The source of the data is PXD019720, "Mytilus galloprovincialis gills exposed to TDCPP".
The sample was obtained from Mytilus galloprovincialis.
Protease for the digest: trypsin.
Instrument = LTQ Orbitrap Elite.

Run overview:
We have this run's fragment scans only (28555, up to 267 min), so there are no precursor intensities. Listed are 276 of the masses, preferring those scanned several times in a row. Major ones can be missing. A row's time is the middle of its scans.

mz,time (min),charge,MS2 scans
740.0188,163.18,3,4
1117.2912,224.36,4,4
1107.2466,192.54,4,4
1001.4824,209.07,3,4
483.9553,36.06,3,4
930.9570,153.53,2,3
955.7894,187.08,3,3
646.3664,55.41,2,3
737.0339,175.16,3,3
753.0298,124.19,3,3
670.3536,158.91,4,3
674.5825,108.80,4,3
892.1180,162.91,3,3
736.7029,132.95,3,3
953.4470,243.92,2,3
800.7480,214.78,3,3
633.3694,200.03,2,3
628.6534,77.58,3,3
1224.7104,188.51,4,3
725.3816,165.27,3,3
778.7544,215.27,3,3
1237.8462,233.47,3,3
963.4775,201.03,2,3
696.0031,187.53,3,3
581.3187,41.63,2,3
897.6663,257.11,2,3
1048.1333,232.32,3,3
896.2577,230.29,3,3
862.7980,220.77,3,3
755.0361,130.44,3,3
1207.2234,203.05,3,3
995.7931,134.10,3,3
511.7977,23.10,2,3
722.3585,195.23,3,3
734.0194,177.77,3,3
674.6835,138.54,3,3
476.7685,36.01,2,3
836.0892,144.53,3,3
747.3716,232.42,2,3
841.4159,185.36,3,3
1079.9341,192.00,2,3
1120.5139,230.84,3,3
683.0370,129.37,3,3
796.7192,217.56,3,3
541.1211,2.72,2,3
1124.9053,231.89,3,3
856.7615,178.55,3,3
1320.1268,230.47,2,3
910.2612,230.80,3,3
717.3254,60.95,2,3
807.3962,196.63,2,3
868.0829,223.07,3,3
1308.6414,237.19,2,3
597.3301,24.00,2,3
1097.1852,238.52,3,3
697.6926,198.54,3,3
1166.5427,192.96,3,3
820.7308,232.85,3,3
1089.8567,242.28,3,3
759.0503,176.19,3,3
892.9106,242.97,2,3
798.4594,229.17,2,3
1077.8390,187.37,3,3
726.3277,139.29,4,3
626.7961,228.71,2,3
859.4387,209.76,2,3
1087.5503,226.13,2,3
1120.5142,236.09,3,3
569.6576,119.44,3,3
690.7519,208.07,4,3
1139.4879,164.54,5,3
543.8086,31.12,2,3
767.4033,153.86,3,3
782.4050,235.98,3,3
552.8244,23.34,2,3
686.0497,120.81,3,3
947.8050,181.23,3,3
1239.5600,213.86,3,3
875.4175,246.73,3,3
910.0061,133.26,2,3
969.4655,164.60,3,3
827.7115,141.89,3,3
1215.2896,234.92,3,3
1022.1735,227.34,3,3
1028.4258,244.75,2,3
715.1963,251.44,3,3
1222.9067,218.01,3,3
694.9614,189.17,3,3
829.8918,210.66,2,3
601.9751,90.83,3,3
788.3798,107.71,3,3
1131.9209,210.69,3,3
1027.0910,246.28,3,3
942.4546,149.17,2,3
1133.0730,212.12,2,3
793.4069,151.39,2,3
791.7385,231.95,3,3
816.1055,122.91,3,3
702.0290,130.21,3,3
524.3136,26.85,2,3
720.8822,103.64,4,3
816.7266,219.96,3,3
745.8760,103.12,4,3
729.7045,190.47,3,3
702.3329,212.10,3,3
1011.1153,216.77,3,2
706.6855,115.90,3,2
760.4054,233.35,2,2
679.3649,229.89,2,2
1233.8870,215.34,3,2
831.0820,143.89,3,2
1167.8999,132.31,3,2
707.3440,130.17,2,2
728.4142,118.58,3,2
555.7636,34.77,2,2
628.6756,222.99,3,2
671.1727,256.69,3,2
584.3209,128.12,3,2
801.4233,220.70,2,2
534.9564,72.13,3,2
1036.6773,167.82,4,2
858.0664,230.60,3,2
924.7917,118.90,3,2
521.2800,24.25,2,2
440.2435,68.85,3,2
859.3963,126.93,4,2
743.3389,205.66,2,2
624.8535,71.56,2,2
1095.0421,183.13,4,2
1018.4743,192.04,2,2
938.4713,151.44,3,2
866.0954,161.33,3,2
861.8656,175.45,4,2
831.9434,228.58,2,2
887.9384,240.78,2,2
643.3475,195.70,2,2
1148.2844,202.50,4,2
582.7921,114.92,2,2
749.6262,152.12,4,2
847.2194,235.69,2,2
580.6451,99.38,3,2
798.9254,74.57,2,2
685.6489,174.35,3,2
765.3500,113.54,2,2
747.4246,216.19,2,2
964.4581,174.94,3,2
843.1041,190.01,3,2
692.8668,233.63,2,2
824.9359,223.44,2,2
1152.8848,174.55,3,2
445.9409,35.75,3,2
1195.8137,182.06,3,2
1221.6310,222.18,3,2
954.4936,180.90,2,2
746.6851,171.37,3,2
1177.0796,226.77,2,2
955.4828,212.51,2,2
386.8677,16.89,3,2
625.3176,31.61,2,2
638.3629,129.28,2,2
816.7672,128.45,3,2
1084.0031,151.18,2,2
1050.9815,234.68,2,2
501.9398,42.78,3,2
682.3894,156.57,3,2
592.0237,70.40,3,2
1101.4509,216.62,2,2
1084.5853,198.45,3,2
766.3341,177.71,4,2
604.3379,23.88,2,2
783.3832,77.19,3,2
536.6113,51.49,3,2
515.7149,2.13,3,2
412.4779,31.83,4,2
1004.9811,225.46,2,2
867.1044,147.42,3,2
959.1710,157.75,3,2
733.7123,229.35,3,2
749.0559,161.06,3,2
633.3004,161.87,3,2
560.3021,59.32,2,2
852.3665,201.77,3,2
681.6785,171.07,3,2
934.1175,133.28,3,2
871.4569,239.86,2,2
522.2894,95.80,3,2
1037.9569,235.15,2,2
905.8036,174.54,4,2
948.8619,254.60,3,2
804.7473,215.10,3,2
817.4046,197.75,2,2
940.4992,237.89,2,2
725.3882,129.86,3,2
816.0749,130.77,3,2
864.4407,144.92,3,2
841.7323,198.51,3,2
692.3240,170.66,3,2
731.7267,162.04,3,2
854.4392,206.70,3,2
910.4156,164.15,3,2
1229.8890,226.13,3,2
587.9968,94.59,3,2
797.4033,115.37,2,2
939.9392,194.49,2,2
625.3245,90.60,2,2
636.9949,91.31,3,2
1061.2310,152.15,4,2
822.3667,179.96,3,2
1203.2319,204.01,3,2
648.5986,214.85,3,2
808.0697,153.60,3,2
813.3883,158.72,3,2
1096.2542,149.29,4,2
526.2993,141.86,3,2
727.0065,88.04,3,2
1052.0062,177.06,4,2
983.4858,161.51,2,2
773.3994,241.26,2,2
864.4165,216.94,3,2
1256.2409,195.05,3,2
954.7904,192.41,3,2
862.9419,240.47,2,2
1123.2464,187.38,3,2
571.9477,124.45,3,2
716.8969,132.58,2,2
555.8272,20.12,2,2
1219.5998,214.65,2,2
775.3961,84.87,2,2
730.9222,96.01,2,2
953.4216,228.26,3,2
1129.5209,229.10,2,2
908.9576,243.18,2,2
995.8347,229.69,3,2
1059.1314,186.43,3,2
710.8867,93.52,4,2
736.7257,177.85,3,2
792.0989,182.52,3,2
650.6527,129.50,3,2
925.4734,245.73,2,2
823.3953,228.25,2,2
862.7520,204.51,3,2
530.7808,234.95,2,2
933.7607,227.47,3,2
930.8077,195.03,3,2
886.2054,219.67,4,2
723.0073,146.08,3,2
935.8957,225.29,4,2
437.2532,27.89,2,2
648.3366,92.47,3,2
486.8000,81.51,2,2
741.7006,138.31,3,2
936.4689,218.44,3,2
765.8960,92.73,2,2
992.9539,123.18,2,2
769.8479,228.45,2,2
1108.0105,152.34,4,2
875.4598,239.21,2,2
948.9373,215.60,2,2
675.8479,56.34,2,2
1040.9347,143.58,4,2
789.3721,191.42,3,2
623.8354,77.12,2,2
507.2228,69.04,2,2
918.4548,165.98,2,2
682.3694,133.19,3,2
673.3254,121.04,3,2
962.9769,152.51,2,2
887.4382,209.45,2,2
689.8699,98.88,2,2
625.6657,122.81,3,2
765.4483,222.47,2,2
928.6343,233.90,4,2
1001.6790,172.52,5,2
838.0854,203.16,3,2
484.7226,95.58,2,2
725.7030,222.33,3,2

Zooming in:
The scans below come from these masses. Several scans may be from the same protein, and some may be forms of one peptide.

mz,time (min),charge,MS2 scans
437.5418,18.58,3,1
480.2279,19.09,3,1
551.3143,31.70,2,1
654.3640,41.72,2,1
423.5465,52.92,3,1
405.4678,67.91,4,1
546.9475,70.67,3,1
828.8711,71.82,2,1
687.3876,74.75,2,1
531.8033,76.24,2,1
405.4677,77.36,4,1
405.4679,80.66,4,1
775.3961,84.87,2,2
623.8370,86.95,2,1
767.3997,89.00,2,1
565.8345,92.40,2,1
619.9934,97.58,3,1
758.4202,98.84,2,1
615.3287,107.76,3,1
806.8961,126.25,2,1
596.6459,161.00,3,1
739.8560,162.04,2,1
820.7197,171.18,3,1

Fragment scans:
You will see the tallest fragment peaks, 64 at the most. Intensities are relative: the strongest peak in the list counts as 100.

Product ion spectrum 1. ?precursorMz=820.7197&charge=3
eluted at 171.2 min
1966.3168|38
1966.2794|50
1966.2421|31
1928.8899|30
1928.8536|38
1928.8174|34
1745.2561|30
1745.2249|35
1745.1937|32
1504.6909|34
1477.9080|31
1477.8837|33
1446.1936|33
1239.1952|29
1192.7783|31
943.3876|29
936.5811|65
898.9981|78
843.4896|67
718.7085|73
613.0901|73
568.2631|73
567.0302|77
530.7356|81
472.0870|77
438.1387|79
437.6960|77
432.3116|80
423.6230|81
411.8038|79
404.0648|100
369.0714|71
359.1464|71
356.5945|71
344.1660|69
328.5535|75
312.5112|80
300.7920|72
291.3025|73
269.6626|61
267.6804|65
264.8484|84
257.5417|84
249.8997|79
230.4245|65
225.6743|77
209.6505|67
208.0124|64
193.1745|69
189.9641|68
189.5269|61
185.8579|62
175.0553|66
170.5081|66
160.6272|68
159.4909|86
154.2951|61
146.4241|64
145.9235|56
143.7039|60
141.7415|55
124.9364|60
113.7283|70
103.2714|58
Interpreted peaks: nothing assigned
Likeliest peptide: unidentified

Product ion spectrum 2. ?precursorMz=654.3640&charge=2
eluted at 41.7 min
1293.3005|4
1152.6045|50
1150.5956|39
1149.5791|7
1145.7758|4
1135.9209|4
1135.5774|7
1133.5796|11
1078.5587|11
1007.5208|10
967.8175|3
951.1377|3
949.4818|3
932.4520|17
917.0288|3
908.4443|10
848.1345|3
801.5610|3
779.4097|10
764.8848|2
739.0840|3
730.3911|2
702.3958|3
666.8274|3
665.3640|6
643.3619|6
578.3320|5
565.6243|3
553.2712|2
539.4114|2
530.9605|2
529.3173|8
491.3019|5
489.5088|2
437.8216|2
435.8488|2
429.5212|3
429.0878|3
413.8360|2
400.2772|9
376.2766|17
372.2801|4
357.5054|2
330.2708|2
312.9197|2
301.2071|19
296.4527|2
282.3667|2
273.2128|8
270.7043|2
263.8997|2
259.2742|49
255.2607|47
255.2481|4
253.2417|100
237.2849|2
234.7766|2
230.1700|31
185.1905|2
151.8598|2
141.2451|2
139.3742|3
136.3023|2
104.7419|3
Interpreted peaks: intact tag 230.1700 | a1 273.2128 | b1 301.2071 | a2 372.2801 | y1 376.2766 | b2 400.2772 | y2 491.3019 | b3 529.3173 | y3 578.3320 | b4 643.3619 | y4 665.3640 | a5 702.3958 | b5 730.3911 | y5 779.4097 | y6 908.4443 | b7 932.4520 | y7 1007.5208
Likeliest peptide: (+229.16)-AVENSSDK(+229.16)
Posterior probability: 99%

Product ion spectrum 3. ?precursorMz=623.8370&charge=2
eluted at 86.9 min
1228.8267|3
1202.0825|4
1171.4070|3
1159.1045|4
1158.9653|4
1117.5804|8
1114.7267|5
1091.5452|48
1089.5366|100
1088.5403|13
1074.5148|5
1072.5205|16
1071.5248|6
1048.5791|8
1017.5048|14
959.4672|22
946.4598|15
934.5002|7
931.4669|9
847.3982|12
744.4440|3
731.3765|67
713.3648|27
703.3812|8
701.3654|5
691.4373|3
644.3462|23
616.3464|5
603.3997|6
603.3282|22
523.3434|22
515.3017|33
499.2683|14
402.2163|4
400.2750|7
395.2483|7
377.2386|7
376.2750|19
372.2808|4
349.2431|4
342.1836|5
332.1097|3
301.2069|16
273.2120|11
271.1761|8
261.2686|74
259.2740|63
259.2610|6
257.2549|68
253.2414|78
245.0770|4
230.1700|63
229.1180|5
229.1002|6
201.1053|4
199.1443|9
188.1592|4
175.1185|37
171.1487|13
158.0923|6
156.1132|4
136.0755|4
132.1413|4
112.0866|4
Interpreted peaks: R-NH3 immonium 112.0866 | y1-NH3 158.0923 | y1 175.1185 | intact tag 230.1700 | y2-NH3 271.1761 | a1 273.2120 | b1 301.2069 | int. DES 332.1097 | int. PML 342.1836 | a2 372.2808 | b2 400.2750 | y3-NH3 402.2163 | y4-NH3 499.2683 | b3 515.3017 | y5 603.3282 | a4 616.3464 | b4 644.3462 | a5 703.3812 | b5-H2O 713.3648 | b5 731.3765 | y7 847.3982 | y8 946.4598 | b7 959.4672
Likeliest peptide: (+229.16)-AVDESPMLR
Posterior probability: 99%

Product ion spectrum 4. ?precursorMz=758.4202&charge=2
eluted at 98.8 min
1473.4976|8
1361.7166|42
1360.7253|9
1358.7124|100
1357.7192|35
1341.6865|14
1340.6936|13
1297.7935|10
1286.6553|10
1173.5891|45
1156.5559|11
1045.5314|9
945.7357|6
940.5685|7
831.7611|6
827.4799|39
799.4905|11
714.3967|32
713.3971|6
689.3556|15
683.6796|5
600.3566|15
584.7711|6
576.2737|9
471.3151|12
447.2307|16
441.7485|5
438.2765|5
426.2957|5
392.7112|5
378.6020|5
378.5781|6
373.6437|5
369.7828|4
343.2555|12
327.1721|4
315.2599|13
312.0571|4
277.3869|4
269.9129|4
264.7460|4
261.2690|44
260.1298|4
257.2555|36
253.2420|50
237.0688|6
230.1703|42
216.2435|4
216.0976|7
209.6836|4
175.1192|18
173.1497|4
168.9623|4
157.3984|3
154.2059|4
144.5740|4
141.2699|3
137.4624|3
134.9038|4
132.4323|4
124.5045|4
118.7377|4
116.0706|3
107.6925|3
Interpreted peaks: y1 175.1192 | intact tag 230.1703 | a1 315.2599 | b1 343.2555 | y4 447.2307 | b2 471.3151 | y5 576.2737 | b3 600.3566 | y6 689.3556 | b4 714.3967 | a5 799.4905 | b5 827.4799 | b6 940.5685 | y9 1045.5314 | y10-NH3 1156.5559 | y10 1173.5891
Likeliest peptide: (+229.16)-IQENIIESQGR
Posterior probability: 99%

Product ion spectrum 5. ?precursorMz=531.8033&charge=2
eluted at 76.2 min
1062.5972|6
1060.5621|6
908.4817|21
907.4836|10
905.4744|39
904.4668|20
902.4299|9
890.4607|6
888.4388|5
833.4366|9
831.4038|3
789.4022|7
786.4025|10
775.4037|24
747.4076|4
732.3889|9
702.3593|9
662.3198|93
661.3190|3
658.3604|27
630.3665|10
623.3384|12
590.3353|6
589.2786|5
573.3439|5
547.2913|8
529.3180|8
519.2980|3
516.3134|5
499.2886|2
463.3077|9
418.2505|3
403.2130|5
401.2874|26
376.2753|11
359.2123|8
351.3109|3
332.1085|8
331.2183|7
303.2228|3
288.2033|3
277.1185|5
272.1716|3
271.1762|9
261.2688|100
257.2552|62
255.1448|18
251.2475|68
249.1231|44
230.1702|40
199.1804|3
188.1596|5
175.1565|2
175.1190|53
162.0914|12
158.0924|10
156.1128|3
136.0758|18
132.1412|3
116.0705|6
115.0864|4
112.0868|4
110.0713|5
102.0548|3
Interpreted peaks: E immonium 102.0548 | R-NH3 immonium 112.0868 | y1-NH3 158.0924 | y1 175.1190 | intact tag 230.1702 | y2-NH3 271.1762 | y2 288.2033 | a1 303.2228 | b1 331.2183 | int. SED 332.1085 | y3 401.2874 | b2 418.2505 | y4-NH3 499.2886 | y4 516.3134 | a3 519.2980 | b3 547.2913 | b4 662.3198 | y6 732.3889 | a5 747.4076 | b5 775.4037 | prec 1062.5972
Likeliest peptide: (+229.16)-TSEDLLR
Posterior probability: 99%

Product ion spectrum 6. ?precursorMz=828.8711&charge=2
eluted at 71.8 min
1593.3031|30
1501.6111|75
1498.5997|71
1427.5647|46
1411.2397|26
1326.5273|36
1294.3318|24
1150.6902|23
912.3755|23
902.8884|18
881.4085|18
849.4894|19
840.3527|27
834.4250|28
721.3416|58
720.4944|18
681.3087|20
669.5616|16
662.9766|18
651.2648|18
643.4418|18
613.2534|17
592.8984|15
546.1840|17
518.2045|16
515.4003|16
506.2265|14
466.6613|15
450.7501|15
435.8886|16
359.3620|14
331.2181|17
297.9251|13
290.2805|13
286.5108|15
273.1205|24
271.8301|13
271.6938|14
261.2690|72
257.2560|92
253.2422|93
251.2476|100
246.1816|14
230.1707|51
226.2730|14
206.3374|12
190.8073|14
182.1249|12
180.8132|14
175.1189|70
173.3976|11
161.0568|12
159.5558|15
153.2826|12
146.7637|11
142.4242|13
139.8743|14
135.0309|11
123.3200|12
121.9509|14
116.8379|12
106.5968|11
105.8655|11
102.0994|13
Interpreted peaks: y1 175.1189 | intact tag 230.1707 | y2-NH3 273.1205 | b1 331.2181 | b4 721.3416 | b5 834.4250 | y10 1326.5273
Likeliest peptide: (+229.16)-TETC(+57.02)LC(+57.02)NC(+57.02)VDR
Posterior probability: 90%

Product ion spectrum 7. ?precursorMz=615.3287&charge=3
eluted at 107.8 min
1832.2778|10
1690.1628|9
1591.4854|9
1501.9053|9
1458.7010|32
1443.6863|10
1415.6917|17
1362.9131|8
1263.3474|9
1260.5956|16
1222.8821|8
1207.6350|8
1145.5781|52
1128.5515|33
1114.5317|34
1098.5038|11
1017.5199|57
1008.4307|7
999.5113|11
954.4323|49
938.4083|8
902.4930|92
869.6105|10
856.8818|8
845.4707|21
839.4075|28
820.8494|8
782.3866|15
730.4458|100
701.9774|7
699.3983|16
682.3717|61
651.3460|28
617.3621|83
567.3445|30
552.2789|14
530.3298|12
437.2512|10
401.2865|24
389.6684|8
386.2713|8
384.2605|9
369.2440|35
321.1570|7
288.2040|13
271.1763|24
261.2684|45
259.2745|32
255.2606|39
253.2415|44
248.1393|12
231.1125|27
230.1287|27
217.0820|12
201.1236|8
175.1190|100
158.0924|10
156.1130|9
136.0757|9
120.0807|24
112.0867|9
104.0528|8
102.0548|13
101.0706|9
Interpreted peaks: Q immonium 101.0706 | E immonium 102.0548 | R-NH3 immonium 112.0867 | y1-NH3 158.0924 | y1 175.1190 | int. LS 201.1236 | int. TD 217.0820 | y2-NH3 271.1763 | y2 288.2040 | y3-NH3 384.2605 | b1 386.2713 | y3 401.2865 | y4 530.3298 | b3-NH3 567.3445 | y5 617.3621 | b4-NH3 682.3717 | b4 699.3983 | y6 730.4458 | y7 845.4707 | y8 902.4930 | b7 999.5113 | y9 1017.5199 | b8 1114.5317 | y10-NH3 1128.5515 | y10 1145.5781 | y11 1260.5956 | a11 1415.6917 | b11 1443.6863 | y13 1458.7010
Likeliest peptide: (+229.16)-RPTDQDGDLSELIR
Posterior probability: 99%

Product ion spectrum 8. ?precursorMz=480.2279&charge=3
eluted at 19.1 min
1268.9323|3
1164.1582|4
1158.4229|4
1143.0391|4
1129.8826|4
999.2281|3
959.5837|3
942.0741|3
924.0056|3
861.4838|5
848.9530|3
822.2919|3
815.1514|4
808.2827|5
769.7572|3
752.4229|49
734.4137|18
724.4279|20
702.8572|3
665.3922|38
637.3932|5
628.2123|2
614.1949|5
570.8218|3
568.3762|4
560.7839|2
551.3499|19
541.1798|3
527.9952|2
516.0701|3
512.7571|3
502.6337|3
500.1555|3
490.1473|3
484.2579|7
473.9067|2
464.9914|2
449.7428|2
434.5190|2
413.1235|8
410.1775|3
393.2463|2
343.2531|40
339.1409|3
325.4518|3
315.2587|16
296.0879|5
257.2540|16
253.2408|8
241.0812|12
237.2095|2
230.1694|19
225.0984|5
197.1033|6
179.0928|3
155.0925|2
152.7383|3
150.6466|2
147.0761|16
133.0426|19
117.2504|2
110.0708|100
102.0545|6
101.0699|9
Interpreted peaks: Q immonium 101.0699 | H immonium 110.0708 | C(cam) immonium 133.0426 | y1 147.0761 | int. SH-CO 197.1033 | int. SH 225.0984 | intact tag 230.1694 | a1 315.2587 | int. NSH 339.1409 | b1 343.2531 | int. HANS 410.1775 | int. HC(+57.02)D 413.1235 | int. SHC(+57.02)D 500.1555 | int. HC(+57.02)DQ 541.1798 | b3 551.3499 | a4 637.3932 | b4 665.3922 | a5 724.4279 | b5-H2O 734.4137 | b5 752.4229
Likeliest peptide: (+229.16)-LHANSHC(+57.02)DQQ
Posterior probability: 85%

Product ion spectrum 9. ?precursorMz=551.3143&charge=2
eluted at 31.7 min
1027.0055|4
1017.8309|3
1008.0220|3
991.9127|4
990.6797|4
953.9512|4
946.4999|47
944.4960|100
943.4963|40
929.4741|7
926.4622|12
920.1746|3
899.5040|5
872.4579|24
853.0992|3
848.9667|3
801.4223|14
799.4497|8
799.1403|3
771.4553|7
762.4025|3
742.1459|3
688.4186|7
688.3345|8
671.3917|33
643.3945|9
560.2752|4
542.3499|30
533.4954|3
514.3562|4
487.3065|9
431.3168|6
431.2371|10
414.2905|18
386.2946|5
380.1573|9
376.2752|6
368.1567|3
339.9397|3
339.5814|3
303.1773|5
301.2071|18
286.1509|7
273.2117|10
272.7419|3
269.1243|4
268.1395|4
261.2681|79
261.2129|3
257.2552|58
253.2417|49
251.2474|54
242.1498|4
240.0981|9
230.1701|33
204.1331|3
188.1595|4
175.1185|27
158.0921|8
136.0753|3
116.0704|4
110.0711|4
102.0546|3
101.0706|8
Interpreted peaks: Q immonium 101.0706 | E immonium 102.0546 | y1-NH3 158.0921 | y1 175.1185 | intact tag 230.1701 | a1 273.2117 | y2-NH3 286.1509 | b1 301.2071 | y2 303.1773 | a2 386.2946 | b2 414.2905 | y3 431.2371 | a3 514.3562 | b3 542.3499 | y4 560.2752 | a4 643.3945 | b4 671.3917 | y5 688.3345 | a5 771.4553 | b5 799.4497 | y6 801.4223
Likeliest peptide: (+229.16)-ALQEQQR
Posterior probability: 98%

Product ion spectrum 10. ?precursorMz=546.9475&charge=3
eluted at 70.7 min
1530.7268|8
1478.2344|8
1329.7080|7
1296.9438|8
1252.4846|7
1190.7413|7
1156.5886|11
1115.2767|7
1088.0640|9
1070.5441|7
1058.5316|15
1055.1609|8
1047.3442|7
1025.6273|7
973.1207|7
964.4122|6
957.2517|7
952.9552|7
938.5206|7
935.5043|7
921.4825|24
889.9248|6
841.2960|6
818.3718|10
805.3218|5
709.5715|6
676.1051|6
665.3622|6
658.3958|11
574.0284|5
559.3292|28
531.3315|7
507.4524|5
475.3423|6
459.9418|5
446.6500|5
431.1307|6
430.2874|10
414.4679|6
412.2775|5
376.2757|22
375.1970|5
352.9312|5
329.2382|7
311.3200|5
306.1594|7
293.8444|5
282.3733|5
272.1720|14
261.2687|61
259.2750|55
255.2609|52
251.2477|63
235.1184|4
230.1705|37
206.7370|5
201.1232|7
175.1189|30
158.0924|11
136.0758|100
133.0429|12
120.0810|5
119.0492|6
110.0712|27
Interpreted peaks: Y immonium 136.0758 | y1-NH3 158.0924 | y1 175.1189 | intact tag 230.1705 | b1 329.2382 | y3 375.1970 | b2-H2O 412.2775 | b2 430.2874 | a3 531.3315 | b3 559.3292 | b4 658.3958 | y7 818.3718 | y8-NH3 964.4122
Likeliest peptide: (+229.16)-VTEVYSNQNAER
Posterior probability: 98%

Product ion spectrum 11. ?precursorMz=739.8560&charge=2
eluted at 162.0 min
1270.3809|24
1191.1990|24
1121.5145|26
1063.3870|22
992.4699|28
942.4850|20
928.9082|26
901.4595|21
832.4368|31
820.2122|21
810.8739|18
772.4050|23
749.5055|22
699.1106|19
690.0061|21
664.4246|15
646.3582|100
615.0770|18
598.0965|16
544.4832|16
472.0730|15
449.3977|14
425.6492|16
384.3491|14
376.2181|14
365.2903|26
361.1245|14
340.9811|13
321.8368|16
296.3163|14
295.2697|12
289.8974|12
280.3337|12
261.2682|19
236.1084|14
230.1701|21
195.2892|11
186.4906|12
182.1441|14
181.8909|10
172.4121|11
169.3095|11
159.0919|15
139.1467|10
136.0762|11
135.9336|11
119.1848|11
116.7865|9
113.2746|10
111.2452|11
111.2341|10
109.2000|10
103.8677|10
Interpreted peaks: W immonium 159.0919 | intact tag 230.1701 | b4 646.3582 | b5 832.4368 | b6 992.4699 | b7 1121.5145
Likeliest peptide: (+229.16)-TISDWC(+57.02)EPIE
Posterior probability: 50%

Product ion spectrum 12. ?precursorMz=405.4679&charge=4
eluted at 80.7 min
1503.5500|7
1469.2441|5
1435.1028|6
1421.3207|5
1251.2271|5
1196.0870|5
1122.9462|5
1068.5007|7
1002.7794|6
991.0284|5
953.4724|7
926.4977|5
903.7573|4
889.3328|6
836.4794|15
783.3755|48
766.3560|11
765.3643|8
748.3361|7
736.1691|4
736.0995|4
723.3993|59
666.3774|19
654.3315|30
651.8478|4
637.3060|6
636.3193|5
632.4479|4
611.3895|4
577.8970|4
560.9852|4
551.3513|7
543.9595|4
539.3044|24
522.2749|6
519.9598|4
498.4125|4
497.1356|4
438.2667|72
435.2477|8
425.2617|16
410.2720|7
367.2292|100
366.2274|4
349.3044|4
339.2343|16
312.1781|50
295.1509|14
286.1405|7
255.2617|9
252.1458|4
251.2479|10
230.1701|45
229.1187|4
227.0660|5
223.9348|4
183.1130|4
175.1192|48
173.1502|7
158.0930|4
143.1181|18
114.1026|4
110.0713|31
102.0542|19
Interpreted peaks: E immonium 102.0542 | H immonium 110.0713 | y1-NH3 158.0930 | y1 175.1192 | int. LD 229.1187 | intact tag 230.1701 | int. LDG 286.1405 | y2-NH3 295.1509 | y2 312.1781 | a1 339.2343 | b1 367.2292 | a2 410.2720 | y3 425.2617 | b2 438.2667 | y4-NH3 522.2749 | y4 539.3044 | b3 551.3513 | y5-NH3 637.3060 | y5 654.3315 | b4 666.3774 | b5 723.3993 | y6-H2O 765.3643 | y6 783.3755 | b6 836.4794 | y8 953.4724 | y9 1068.5007
Likeliest peptide: (+229.16)-HALDGLEN(+0.98)NLHR
Posterior probability: 98%

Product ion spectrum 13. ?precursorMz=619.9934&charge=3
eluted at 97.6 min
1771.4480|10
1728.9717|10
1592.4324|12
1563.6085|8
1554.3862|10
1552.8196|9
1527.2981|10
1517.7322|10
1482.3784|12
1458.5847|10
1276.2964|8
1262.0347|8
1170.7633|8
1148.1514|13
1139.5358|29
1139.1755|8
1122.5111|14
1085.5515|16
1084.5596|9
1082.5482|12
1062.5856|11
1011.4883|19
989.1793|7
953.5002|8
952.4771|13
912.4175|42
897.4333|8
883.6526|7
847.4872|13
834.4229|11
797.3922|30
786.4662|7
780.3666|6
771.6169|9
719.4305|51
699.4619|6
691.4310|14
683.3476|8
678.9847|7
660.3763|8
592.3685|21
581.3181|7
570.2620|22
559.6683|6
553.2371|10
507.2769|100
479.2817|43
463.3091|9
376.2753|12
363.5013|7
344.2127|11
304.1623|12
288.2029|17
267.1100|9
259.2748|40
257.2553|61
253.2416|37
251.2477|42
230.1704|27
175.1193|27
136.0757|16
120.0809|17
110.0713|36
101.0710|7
Interpreted peaks: Q immonium 101.0710 | H immonium 110.0713 | Y immonium 136.0757 | y1 175.1193 | intact tag 230.1704 | int. HE 267.1100 | y2 304.1623 | b2 344.2127 | a3 479.2817 | b3 507.2769 | y4-NH3 553.2371 | y4 570.2620 | y5 683.3476 | a5 691.4310 | b5 719.4305 | y6-NH3 780.3666 | y6 797.3922 | b6 847.4872 | y7 912.4175 | y8 1011.4883 | y9-NH3 1122.5111 | y9 1139.5358
Likeliest peptide: (+229.16)-GGYLVQVDNLHEER
Posterior probability: 75%

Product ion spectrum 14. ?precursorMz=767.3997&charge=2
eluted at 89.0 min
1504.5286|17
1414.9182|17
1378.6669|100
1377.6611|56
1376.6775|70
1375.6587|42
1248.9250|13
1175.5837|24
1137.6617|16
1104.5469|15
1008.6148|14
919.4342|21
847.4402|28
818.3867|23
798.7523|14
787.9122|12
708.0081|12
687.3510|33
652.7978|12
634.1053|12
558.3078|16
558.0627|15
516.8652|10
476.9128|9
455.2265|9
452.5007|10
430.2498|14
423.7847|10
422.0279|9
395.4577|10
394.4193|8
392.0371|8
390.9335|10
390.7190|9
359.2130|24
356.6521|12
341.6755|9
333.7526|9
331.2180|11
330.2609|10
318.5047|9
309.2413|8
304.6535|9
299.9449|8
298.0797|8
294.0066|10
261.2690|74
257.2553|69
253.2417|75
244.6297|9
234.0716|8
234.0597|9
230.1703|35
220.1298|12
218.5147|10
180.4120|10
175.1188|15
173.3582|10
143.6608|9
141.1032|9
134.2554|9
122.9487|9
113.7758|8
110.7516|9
Interpreted peaks: y1 175.1188 | intact tag 230.1703 | a1 331.2180 | b1 359.2130 | b2 430.2498 | b3 558.3078 | b4 687.3510 | b5 818.3867 | y7 847.4402 | b6 919.4342 | y9 1104.5469 | y10 1175.5837
Likeliest peptide: (+229.16)-EAQEMTQALQR
Posterior probability: 99%

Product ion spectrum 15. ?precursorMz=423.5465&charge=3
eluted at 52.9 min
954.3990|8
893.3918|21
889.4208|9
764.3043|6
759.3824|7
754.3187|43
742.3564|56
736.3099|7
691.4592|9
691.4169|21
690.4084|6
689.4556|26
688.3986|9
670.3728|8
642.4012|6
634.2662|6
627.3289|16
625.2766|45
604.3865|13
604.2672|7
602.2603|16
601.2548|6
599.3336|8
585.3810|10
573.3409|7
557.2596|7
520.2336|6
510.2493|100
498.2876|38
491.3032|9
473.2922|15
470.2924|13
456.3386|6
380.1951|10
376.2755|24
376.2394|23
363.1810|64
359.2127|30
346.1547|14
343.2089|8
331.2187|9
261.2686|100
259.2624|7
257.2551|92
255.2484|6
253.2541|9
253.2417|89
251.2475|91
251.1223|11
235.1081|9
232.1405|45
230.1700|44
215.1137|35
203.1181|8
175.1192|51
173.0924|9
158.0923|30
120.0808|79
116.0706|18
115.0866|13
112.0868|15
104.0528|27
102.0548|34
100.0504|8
Interpreted peaks: E immonium 102.0548 | M immonium 104.0528 | R-NH3 immonium 112.0868 | F immonium 120.0808 | y1-NH3 158.0923 | y1 175.1192 | y2-NH3 215.1137 | intact tag 230.1700 | y2 232.1405 | a1 331.2187 | y3-NH3 346.1547 | b1 359.2127 | y3 363.1810 | b4 2+ 380.1951 | b2-NH3 498.2876 | y4 510.2493 | y5 625.2766 | b3-NH3 627.3289 | y6-H2O 736.3099 | b4-NH3 742.3564 | y6 754.3187 | b4 759.3824 | b5-NH3 889.4208 | y7-NH3 893.3918
Likeliest peptide: (+229.16)-EREDFMGR
Posterior probability: 99%

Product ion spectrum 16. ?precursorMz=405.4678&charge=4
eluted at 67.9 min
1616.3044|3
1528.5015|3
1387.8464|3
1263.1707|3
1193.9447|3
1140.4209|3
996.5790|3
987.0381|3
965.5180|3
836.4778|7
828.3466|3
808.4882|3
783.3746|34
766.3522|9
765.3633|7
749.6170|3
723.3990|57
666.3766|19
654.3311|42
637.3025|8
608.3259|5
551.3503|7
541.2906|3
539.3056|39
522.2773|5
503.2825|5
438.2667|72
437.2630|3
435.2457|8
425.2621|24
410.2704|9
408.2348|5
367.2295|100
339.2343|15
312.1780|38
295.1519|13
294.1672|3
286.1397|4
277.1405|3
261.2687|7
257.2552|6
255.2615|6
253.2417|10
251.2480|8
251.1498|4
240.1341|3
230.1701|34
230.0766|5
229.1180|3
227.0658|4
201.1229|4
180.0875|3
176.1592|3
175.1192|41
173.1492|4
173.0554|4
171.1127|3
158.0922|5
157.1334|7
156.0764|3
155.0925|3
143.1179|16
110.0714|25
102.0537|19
Same precursor as scan 12, but 13 min earlier. Shared peaks include that scan's b5, b6, y1, y2, y3, y4, y5 and y6.
Interpreted peaks: E immonium 102.0537 | H immonium 110.0714 | int. GL-CO 143.1179 | y1-NH3 158.0922 | int. GL 171.1127 | int. DG 173.0554 | y1 175.1192 | int. LD-CO 201.1229 | int. LD 229.1180 | int. N(+0.98)N 230.0766 | intact tag 230.1701 | int. LH 251.1498 | int. LDG 286.1397 | y2-H2O 294.1672 | y2-NH3 295.1519 | y2 312.1780 | a1 339.2343 | b1 367.2295 | y3-NH3 408.2348 | a2 410.2704 | y3 425.2621 | b2 438.2667 | y4-NH3 522.2773 | y4 539.3056 | b3 551.3503 | y5-NH3 637.3025 | y5 654.3311 | b4 666.3766 | b5 723.3990 | y6-H2O 765.3633 | y6-NH3 766.3522 | y6 783.3746 | a6 808.4882 | b6 836.4778 | b7 965.5180
Likeliest peptide: (+229.16)-HALDGLEN(+0.98)NLHR
Posterior probability: 98%

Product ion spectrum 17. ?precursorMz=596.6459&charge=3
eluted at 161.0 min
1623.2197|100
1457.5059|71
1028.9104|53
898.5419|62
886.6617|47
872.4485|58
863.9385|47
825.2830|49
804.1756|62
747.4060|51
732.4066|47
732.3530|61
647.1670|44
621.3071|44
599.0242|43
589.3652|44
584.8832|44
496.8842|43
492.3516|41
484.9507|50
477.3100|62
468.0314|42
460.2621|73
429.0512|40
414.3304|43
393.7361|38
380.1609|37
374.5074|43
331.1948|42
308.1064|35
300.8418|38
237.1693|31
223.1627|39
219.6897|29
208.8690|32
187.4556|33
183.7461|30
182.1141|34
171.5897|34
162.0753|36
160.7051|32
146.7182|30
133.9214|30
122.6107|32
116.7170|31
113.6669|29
Interpreted peaks: b2 460.2621 | y6 732.3530 | b6 872.4485
Likeliest peptide: (+229.16)-ETPSLDALLEADER
Posterior probability: 60%

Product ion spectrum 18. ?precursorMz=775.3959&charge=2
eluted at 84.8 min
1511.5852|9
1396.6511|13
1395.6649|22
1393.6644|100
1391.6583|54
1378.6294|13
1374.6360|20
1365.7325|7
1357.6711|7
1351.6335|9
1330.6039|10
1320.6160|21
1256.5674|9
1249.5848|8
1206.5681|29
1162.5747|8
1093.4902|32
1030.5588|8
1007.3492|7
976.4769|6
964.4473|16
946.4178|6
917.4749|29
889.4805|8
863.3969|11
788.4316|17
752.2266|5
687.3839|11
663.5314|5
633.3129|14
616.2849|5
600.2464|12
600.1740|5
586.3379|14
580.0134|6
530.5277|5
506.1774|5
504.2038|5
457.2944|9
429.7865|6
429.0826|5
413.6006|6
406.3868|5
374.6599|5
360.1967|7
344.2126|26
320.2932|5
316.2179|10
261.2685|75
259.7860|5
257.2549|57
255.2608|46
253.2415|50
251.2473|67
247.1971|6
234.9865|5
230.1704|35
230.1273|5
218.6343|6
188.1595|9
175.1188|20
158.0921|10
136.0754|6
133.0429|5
Interpreted peaks: C(cam) immonium 133.0429 | y1-NH3 158.0921 | y1 175.1188 | intact tag 230.1704 | a1 316.2179 | b1 344.2126 | y4 360.1967 | b2 457.2944 | b3 586.3379 | y6-NH3 616.2849 | y6 633.3129 | b4 687.3839 | b5 788.4316 | y8 863.3969 | a6 889.4805 | b6 917.4749 | y9 964.4473 | b7 1030.5588 | y10 1093.4902 | y11 1206.5681 | b11-H2O 1357.6711
Likeliest peptide: (+229.16)-NIETTELC(+57.02)GGAR
Posterior probability: 99%

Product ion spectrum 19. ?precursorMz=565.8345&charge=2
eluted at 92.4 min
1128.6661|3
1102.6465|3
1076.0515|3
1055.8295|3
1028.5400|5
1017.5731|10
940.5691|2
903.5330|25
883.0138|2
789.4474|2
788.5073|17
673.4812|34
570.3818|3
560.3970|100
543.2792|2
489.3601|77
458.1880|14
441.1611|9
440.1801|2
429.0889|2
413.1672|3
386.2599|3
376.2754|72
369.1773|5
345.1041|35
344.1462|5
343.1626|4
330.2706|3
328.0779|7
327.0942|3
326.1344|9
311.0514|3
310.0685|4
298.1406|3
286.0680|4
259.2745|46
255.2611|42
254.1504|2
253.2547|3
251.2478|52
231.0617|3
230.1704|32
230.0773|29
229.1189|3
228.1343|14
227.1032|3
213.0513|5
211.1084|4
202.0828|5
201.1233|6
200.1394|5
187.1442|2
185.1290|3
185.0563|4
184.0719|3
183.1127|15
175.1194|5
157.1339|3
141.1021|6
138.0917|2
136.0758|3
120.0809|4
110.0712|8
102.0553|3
Interpreted peaks: int. LA-CO 157.1339 | int. LA 185.1290 | a2 200.1394 | int. DL-CO 201.1233 | int. ND-CO 202.0828 | b2-NH3 211.1084 | b2 228.1343 | int. DL 229.1189 | int. ND 230.0773 | intact tag 230.1704 | int. DD 231.0617 | b3-NH3 326.1344 | b3 343.1626 | int. DDL 344.1462 | int. NDD 345.1041 | y1 376.2754 | b4-H2O 440.1801 | b4-NH3 441.1611 | b4 458.1880 | y2 489.3601 | y3 560.3970 | y4 673.4812 | y5 788.5073 | y6 903.5330 | y7 1017.5731
Likeliest peptide: INDDLALK(+229.16)
Posterior probability: 99%

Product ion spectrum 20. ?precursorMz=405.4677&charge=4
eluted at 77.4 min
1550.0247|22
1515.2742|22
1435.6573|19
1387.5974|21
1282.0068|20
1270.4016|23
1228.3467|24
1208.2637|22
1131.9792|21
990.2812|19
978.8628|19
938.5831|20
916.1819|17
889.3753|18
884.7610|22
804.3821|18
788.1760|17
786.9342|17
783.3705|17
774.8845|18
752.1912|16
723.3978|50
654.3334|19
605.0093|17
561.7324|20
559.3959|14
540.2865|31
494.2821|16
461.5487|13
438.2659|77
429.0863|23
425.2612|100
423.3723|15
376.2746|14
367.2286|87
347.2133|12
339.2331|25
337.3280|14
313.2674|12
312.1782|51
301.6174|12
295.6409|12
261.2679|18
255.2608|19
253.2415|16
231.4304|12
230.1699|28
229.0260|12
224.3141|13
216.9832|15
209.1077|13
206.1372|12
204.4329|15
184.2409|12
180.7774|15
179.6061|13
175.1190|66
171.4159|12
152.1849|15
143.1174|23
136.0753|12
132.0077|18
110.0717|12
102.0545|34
The same precursor as scan 16, but 9 min later. A modification may sit on another residue here, which would move the fragments between the two sites. Shared peaks include scan 16's b1, b2, b5, y1, y2, y3, y5 and y6.
Interpreted peaks: E immonium 102.0545 | H immonium 110.0717 | y1 175.1190 | intact tag 230.1699 | y2 312.1782 | a1 339.2331 | b1 367.2286 | y3 425.2612 | b2 438.2659 | y4 540.2865 | y5 654.3334 | b5 723.3978 | y6 783.3705
Likeliest peptide: (+229.16)-HALDGLENN(+0.98)LHR
Posterior probability: 98%

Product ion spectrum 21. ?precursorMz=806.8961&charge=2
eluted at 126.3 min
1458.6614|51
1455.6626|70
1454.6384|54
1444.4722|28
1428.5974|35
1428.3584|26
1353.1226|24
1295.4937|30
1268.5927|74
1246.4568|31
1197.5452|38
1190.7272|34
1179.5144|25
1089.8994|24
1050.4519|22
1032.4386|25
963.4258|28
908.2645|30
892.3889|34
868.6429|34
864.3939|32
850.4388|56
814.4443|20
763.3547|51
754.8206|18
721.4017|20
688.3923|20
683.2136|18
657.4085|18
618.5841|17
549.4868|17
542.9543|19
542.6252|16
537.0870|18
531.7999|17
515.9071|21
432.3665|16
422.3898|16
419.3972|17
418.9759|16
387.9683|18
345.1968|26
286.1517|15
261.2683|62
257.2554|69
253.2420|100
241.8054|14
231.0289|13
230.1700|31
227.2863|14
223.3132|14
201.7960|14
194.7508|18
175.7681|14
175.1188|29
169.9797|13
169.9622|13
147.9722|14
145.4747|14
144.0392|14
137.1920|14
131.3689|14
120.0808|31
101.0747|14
Interpreted peaks: F immonium 120.0808 | y1 175.1188 | intact tag 230.1700 | y2-NH3 286.1517 | b1 345.1968 | y6 721.4017 | b5 763.3547 | y7 850.4388 | a6 864.3939 | b6 892.3889 | b7 963.4258 | b8-H2O 1032.4386 | b8 1050.4519 | b9-H2O 1179.5144 | b9 1197.5452 | y11 1268.5927
Likeliest peptide: (+229.16)-DAMTDEASFLQR
Posterior probability: 99%

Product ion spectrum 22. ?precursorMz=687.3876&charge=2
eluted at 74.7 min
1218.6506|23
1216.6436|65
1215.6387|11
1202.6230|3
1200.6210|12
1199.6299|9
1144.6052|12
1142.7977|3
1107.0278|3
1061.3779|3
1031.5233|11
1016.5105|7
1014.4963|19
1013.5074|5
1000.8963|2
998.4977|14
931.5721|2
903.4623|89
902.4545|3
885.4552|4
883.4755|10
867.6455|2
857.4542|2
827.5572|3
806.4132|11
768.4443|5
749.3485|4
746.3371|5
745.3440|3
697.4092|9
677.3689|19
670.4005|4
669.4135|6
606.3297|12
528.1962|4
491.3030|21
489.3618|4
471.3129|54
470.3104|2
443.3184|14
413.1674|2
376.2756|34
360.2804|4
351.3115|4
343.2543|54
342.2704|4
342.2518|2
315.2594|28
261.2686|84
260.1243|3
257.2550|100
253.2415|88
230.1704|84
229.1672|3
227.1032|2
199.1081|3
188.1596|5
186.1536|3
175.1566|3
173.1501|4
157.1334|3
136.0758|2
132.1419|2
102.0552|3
Interpreted peaks: E immonium 102.0552 | int. PE-CO 199.1081 | int. PE 227.1032 | intact tag 230.1704 | a1 315.2594 | b1 343.2543 | y1 376.2756 | int. PEAD 413.1674 | a2 443.3184 | b2 471.3129 | y2 491.3030 | int. PEADD 528.1962 | y3 606.3297 | a4 669.4135 | y4 677.3689 | b4 697.4092 | b5 768.4443 | y5 806.4132 | b6 883.4755 | y6-H2O 885.4552 | y6 903.4623 | b7 998.4977 | y7-H2O 1013.5074 | y7-NH3 1014.4963 | y7 1031.5233
Likeliest peptide: (+229.16)-LQPEADDK(+229.16)
Posterior probability: 99%

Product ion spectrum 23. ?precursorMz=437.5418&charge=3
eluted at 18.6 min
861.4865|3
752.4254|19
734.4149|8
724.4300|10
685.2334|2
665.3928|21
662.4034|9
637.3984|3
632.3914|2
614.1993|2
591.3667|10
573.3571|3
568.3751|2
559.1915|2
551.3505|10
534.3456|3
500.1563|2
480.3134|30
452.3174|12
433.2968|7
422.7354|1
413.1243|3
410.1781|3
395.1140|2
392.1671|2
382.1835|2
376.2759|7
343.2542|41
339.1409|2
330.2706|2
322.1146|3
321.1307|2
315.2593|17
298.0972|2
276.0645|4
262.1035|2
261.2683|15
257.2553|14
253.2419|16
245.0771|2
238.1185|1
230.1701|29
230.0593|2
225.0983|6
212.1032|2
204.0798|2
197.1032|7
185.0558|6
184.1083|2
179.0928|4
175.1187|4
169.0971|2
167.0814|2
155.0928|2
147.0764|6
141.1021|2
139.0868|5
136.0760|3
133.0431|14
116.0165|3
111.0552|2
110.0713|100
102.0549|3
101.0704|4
Compared with scan 8, the neutral mass is about 128.06 Da lighter. The peaks in common include scan 8's b1, b3, b4, b5 and y1.
Interpreted peaks: Q immonium 101.0704 | H immonium 110.0713 | C(cam) immonium 133.0431 | y1 147.0764 | int. SH-CO 197.1032 | int. SH 225.0983 | intact tag 230.1701 | y2-NH3 245.0771 | y2 262.1035 | int. C(+57.02)D 276.0645 | int. HC(+57.02) 298.0972 | a1 315.2593 | int. NSH-H2O 321.1307 | int. NSH 339.1409 | b1 343.2542 | int. HANS 410.1781 | int. HC(+57.02)D 413.1243 | a2 452.3174 | b2 480.3134 | int. SHC(+57.02)D 500.1563 | b3 551.3505 | y4 559.1915 | a4 637.3984 | b4 665.3928 | a5 724.4300 | b5-H2O 734.4149 | b5 752.4254
Likeliest peptide: (+229.16)-LHANSHC(+57.02)DQ
Posterior probability: 99%

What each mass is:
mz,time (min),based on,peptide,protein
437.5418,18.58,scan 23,(+229.16)-LHANSHC(+57.02)DQ,C-type lectin domain-containing protein (A0A8B6DQ42)
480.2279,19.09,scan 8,(+229.16)-LHANSHC(+57.02)DQQ,C-type lectin domain-containing protein (A0A8B6DQ42)
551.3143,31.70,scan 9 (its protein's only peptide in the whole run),(+229.16)-ALQEQQR,Translation initiation factor eIF2B subunit delta (A0A8B6C6H4) (rests on one peptide)
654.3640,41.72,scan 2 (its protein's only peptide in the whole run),(+229.16)-AVENSSDK(+229.16),"Tryptophan 2,3-dioxygenase (A0A8B6BQB2) (rests on one peptide)"
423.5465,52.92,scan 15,(+229.16)-EREDFMGR,IF rod domain-containing protein (A0A8B6FYZ0)
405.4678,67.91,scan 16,(+229.16)-HALDGLEN(+0.98)NLHR,Tektin (A0A8B6CY60)
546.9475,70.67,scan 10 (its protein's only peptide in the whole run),(+229.16)-VTEVYSNQNAER,Translation initiation factor 4E (A0A8B6BYL3) (rests on one peptide)
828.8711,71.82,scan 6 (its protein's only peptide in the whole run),(+229.16)-TETC(+57.02)LC(+57.02)NC(+57.02)VDR,Mitochondrial import inner membrane translocase subunit (A0A8B6G0I9) (rests on one peptide)
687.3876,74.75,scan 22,(+229.16)-LQPEADDK(+229.16),Uncharacterized protein (A0A8B6D786)
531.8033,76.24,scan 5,(+229.16)-TSEDLLR,Microtubule-associated protein 1 (A0A8B6FCP0)
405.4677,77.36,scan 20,(+229.16)-HALDGLENN(+0.98)LHR,Tektin (A0A8B6CY60)
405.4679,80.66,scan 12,(+229.16)-HALDGLEN(+0.98)NLHR,Tektin (A0A8B6CY60)
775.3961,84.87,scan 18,(+229.16)-NIETTELC(+57.02)GGAR,dynamin GTPase (A0A8B6E6Z9)
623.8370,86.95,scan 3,(+229.16)-AVDESPMLR,IF rod domain-containing protein (A0A8B6FYZ0)
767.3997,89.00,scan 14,(+229.16)-EAQEMTQALQR,dynamin GTPase (A0A8B6E6Z9)
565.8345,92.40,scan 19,INDDLALK(+229.16),Tektin (A0A8B6CY60)
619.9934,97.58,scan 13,(+229.16)-GGYLVQVDNLHEER (uncertain),-
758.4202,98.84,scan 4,(+229.16)-IQENIIESQGR,Microtubule-associated protein 1 (A0A8B6FCP0)
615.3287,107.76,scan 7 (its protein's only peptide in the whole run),(+229.16)-RPTDQDGDLSELIR,Uncharacterized protein (A0A8B6BG88) (rests on one peptide)
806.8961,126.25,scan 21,(+229.16)-DAMTDEASFLQR,dynamin GTPase (A0A8B6E6Z9)
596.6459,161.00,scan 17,(+229.16)-ETPSLDALLEADER (uncertain),"Uncharacterized protein (A0A8B6D786), if the peptide is right"
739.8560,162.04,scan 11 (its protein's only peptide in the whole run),(+229.16)-TISDWC(+57.02)EPIE (uncertain),"Branched-chain-amino-acid aminotransferase (A0A8B6BGF5), if the peptide is right (rests on one peptide)"
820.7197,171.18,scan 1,not assigned,-

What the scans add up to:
- Scans 3 and 15: 2 peptides of IF rod domain-containing protein (MGAL_10B045472, A0A8B6FYZ0). These scans cover residues 229-237 and 246-253 of its 519 residues.
- Scans 4 and 5: 2 peptides of Microtubule-associated protein 1 (MGAL_10B001951, A0A8B6FCP0). These scans cover residues 224-230 and 987-997 of its 1529 residues.
- Scans 8 and 23: 2 peptides of C-type lectin domain-containing protein (MGAL_10B066371, A0A8B6DQ42). These scans cover residues 175-184 of its 184 residues.
- Scans 12, 16, 19 and 20: 2 peptides of Tektin (MGAL_10B039022, A0A8B6CY60). These scans cover residues 360-379 of its 422 residues.
- Scans 14, 18 and 21: 3 peptides of dynamin GTPase (MGAL_10B014411, A0A8B6E6Z9). These scans cover residues 262-273, 356-367 and 682-692 of its 706 residues.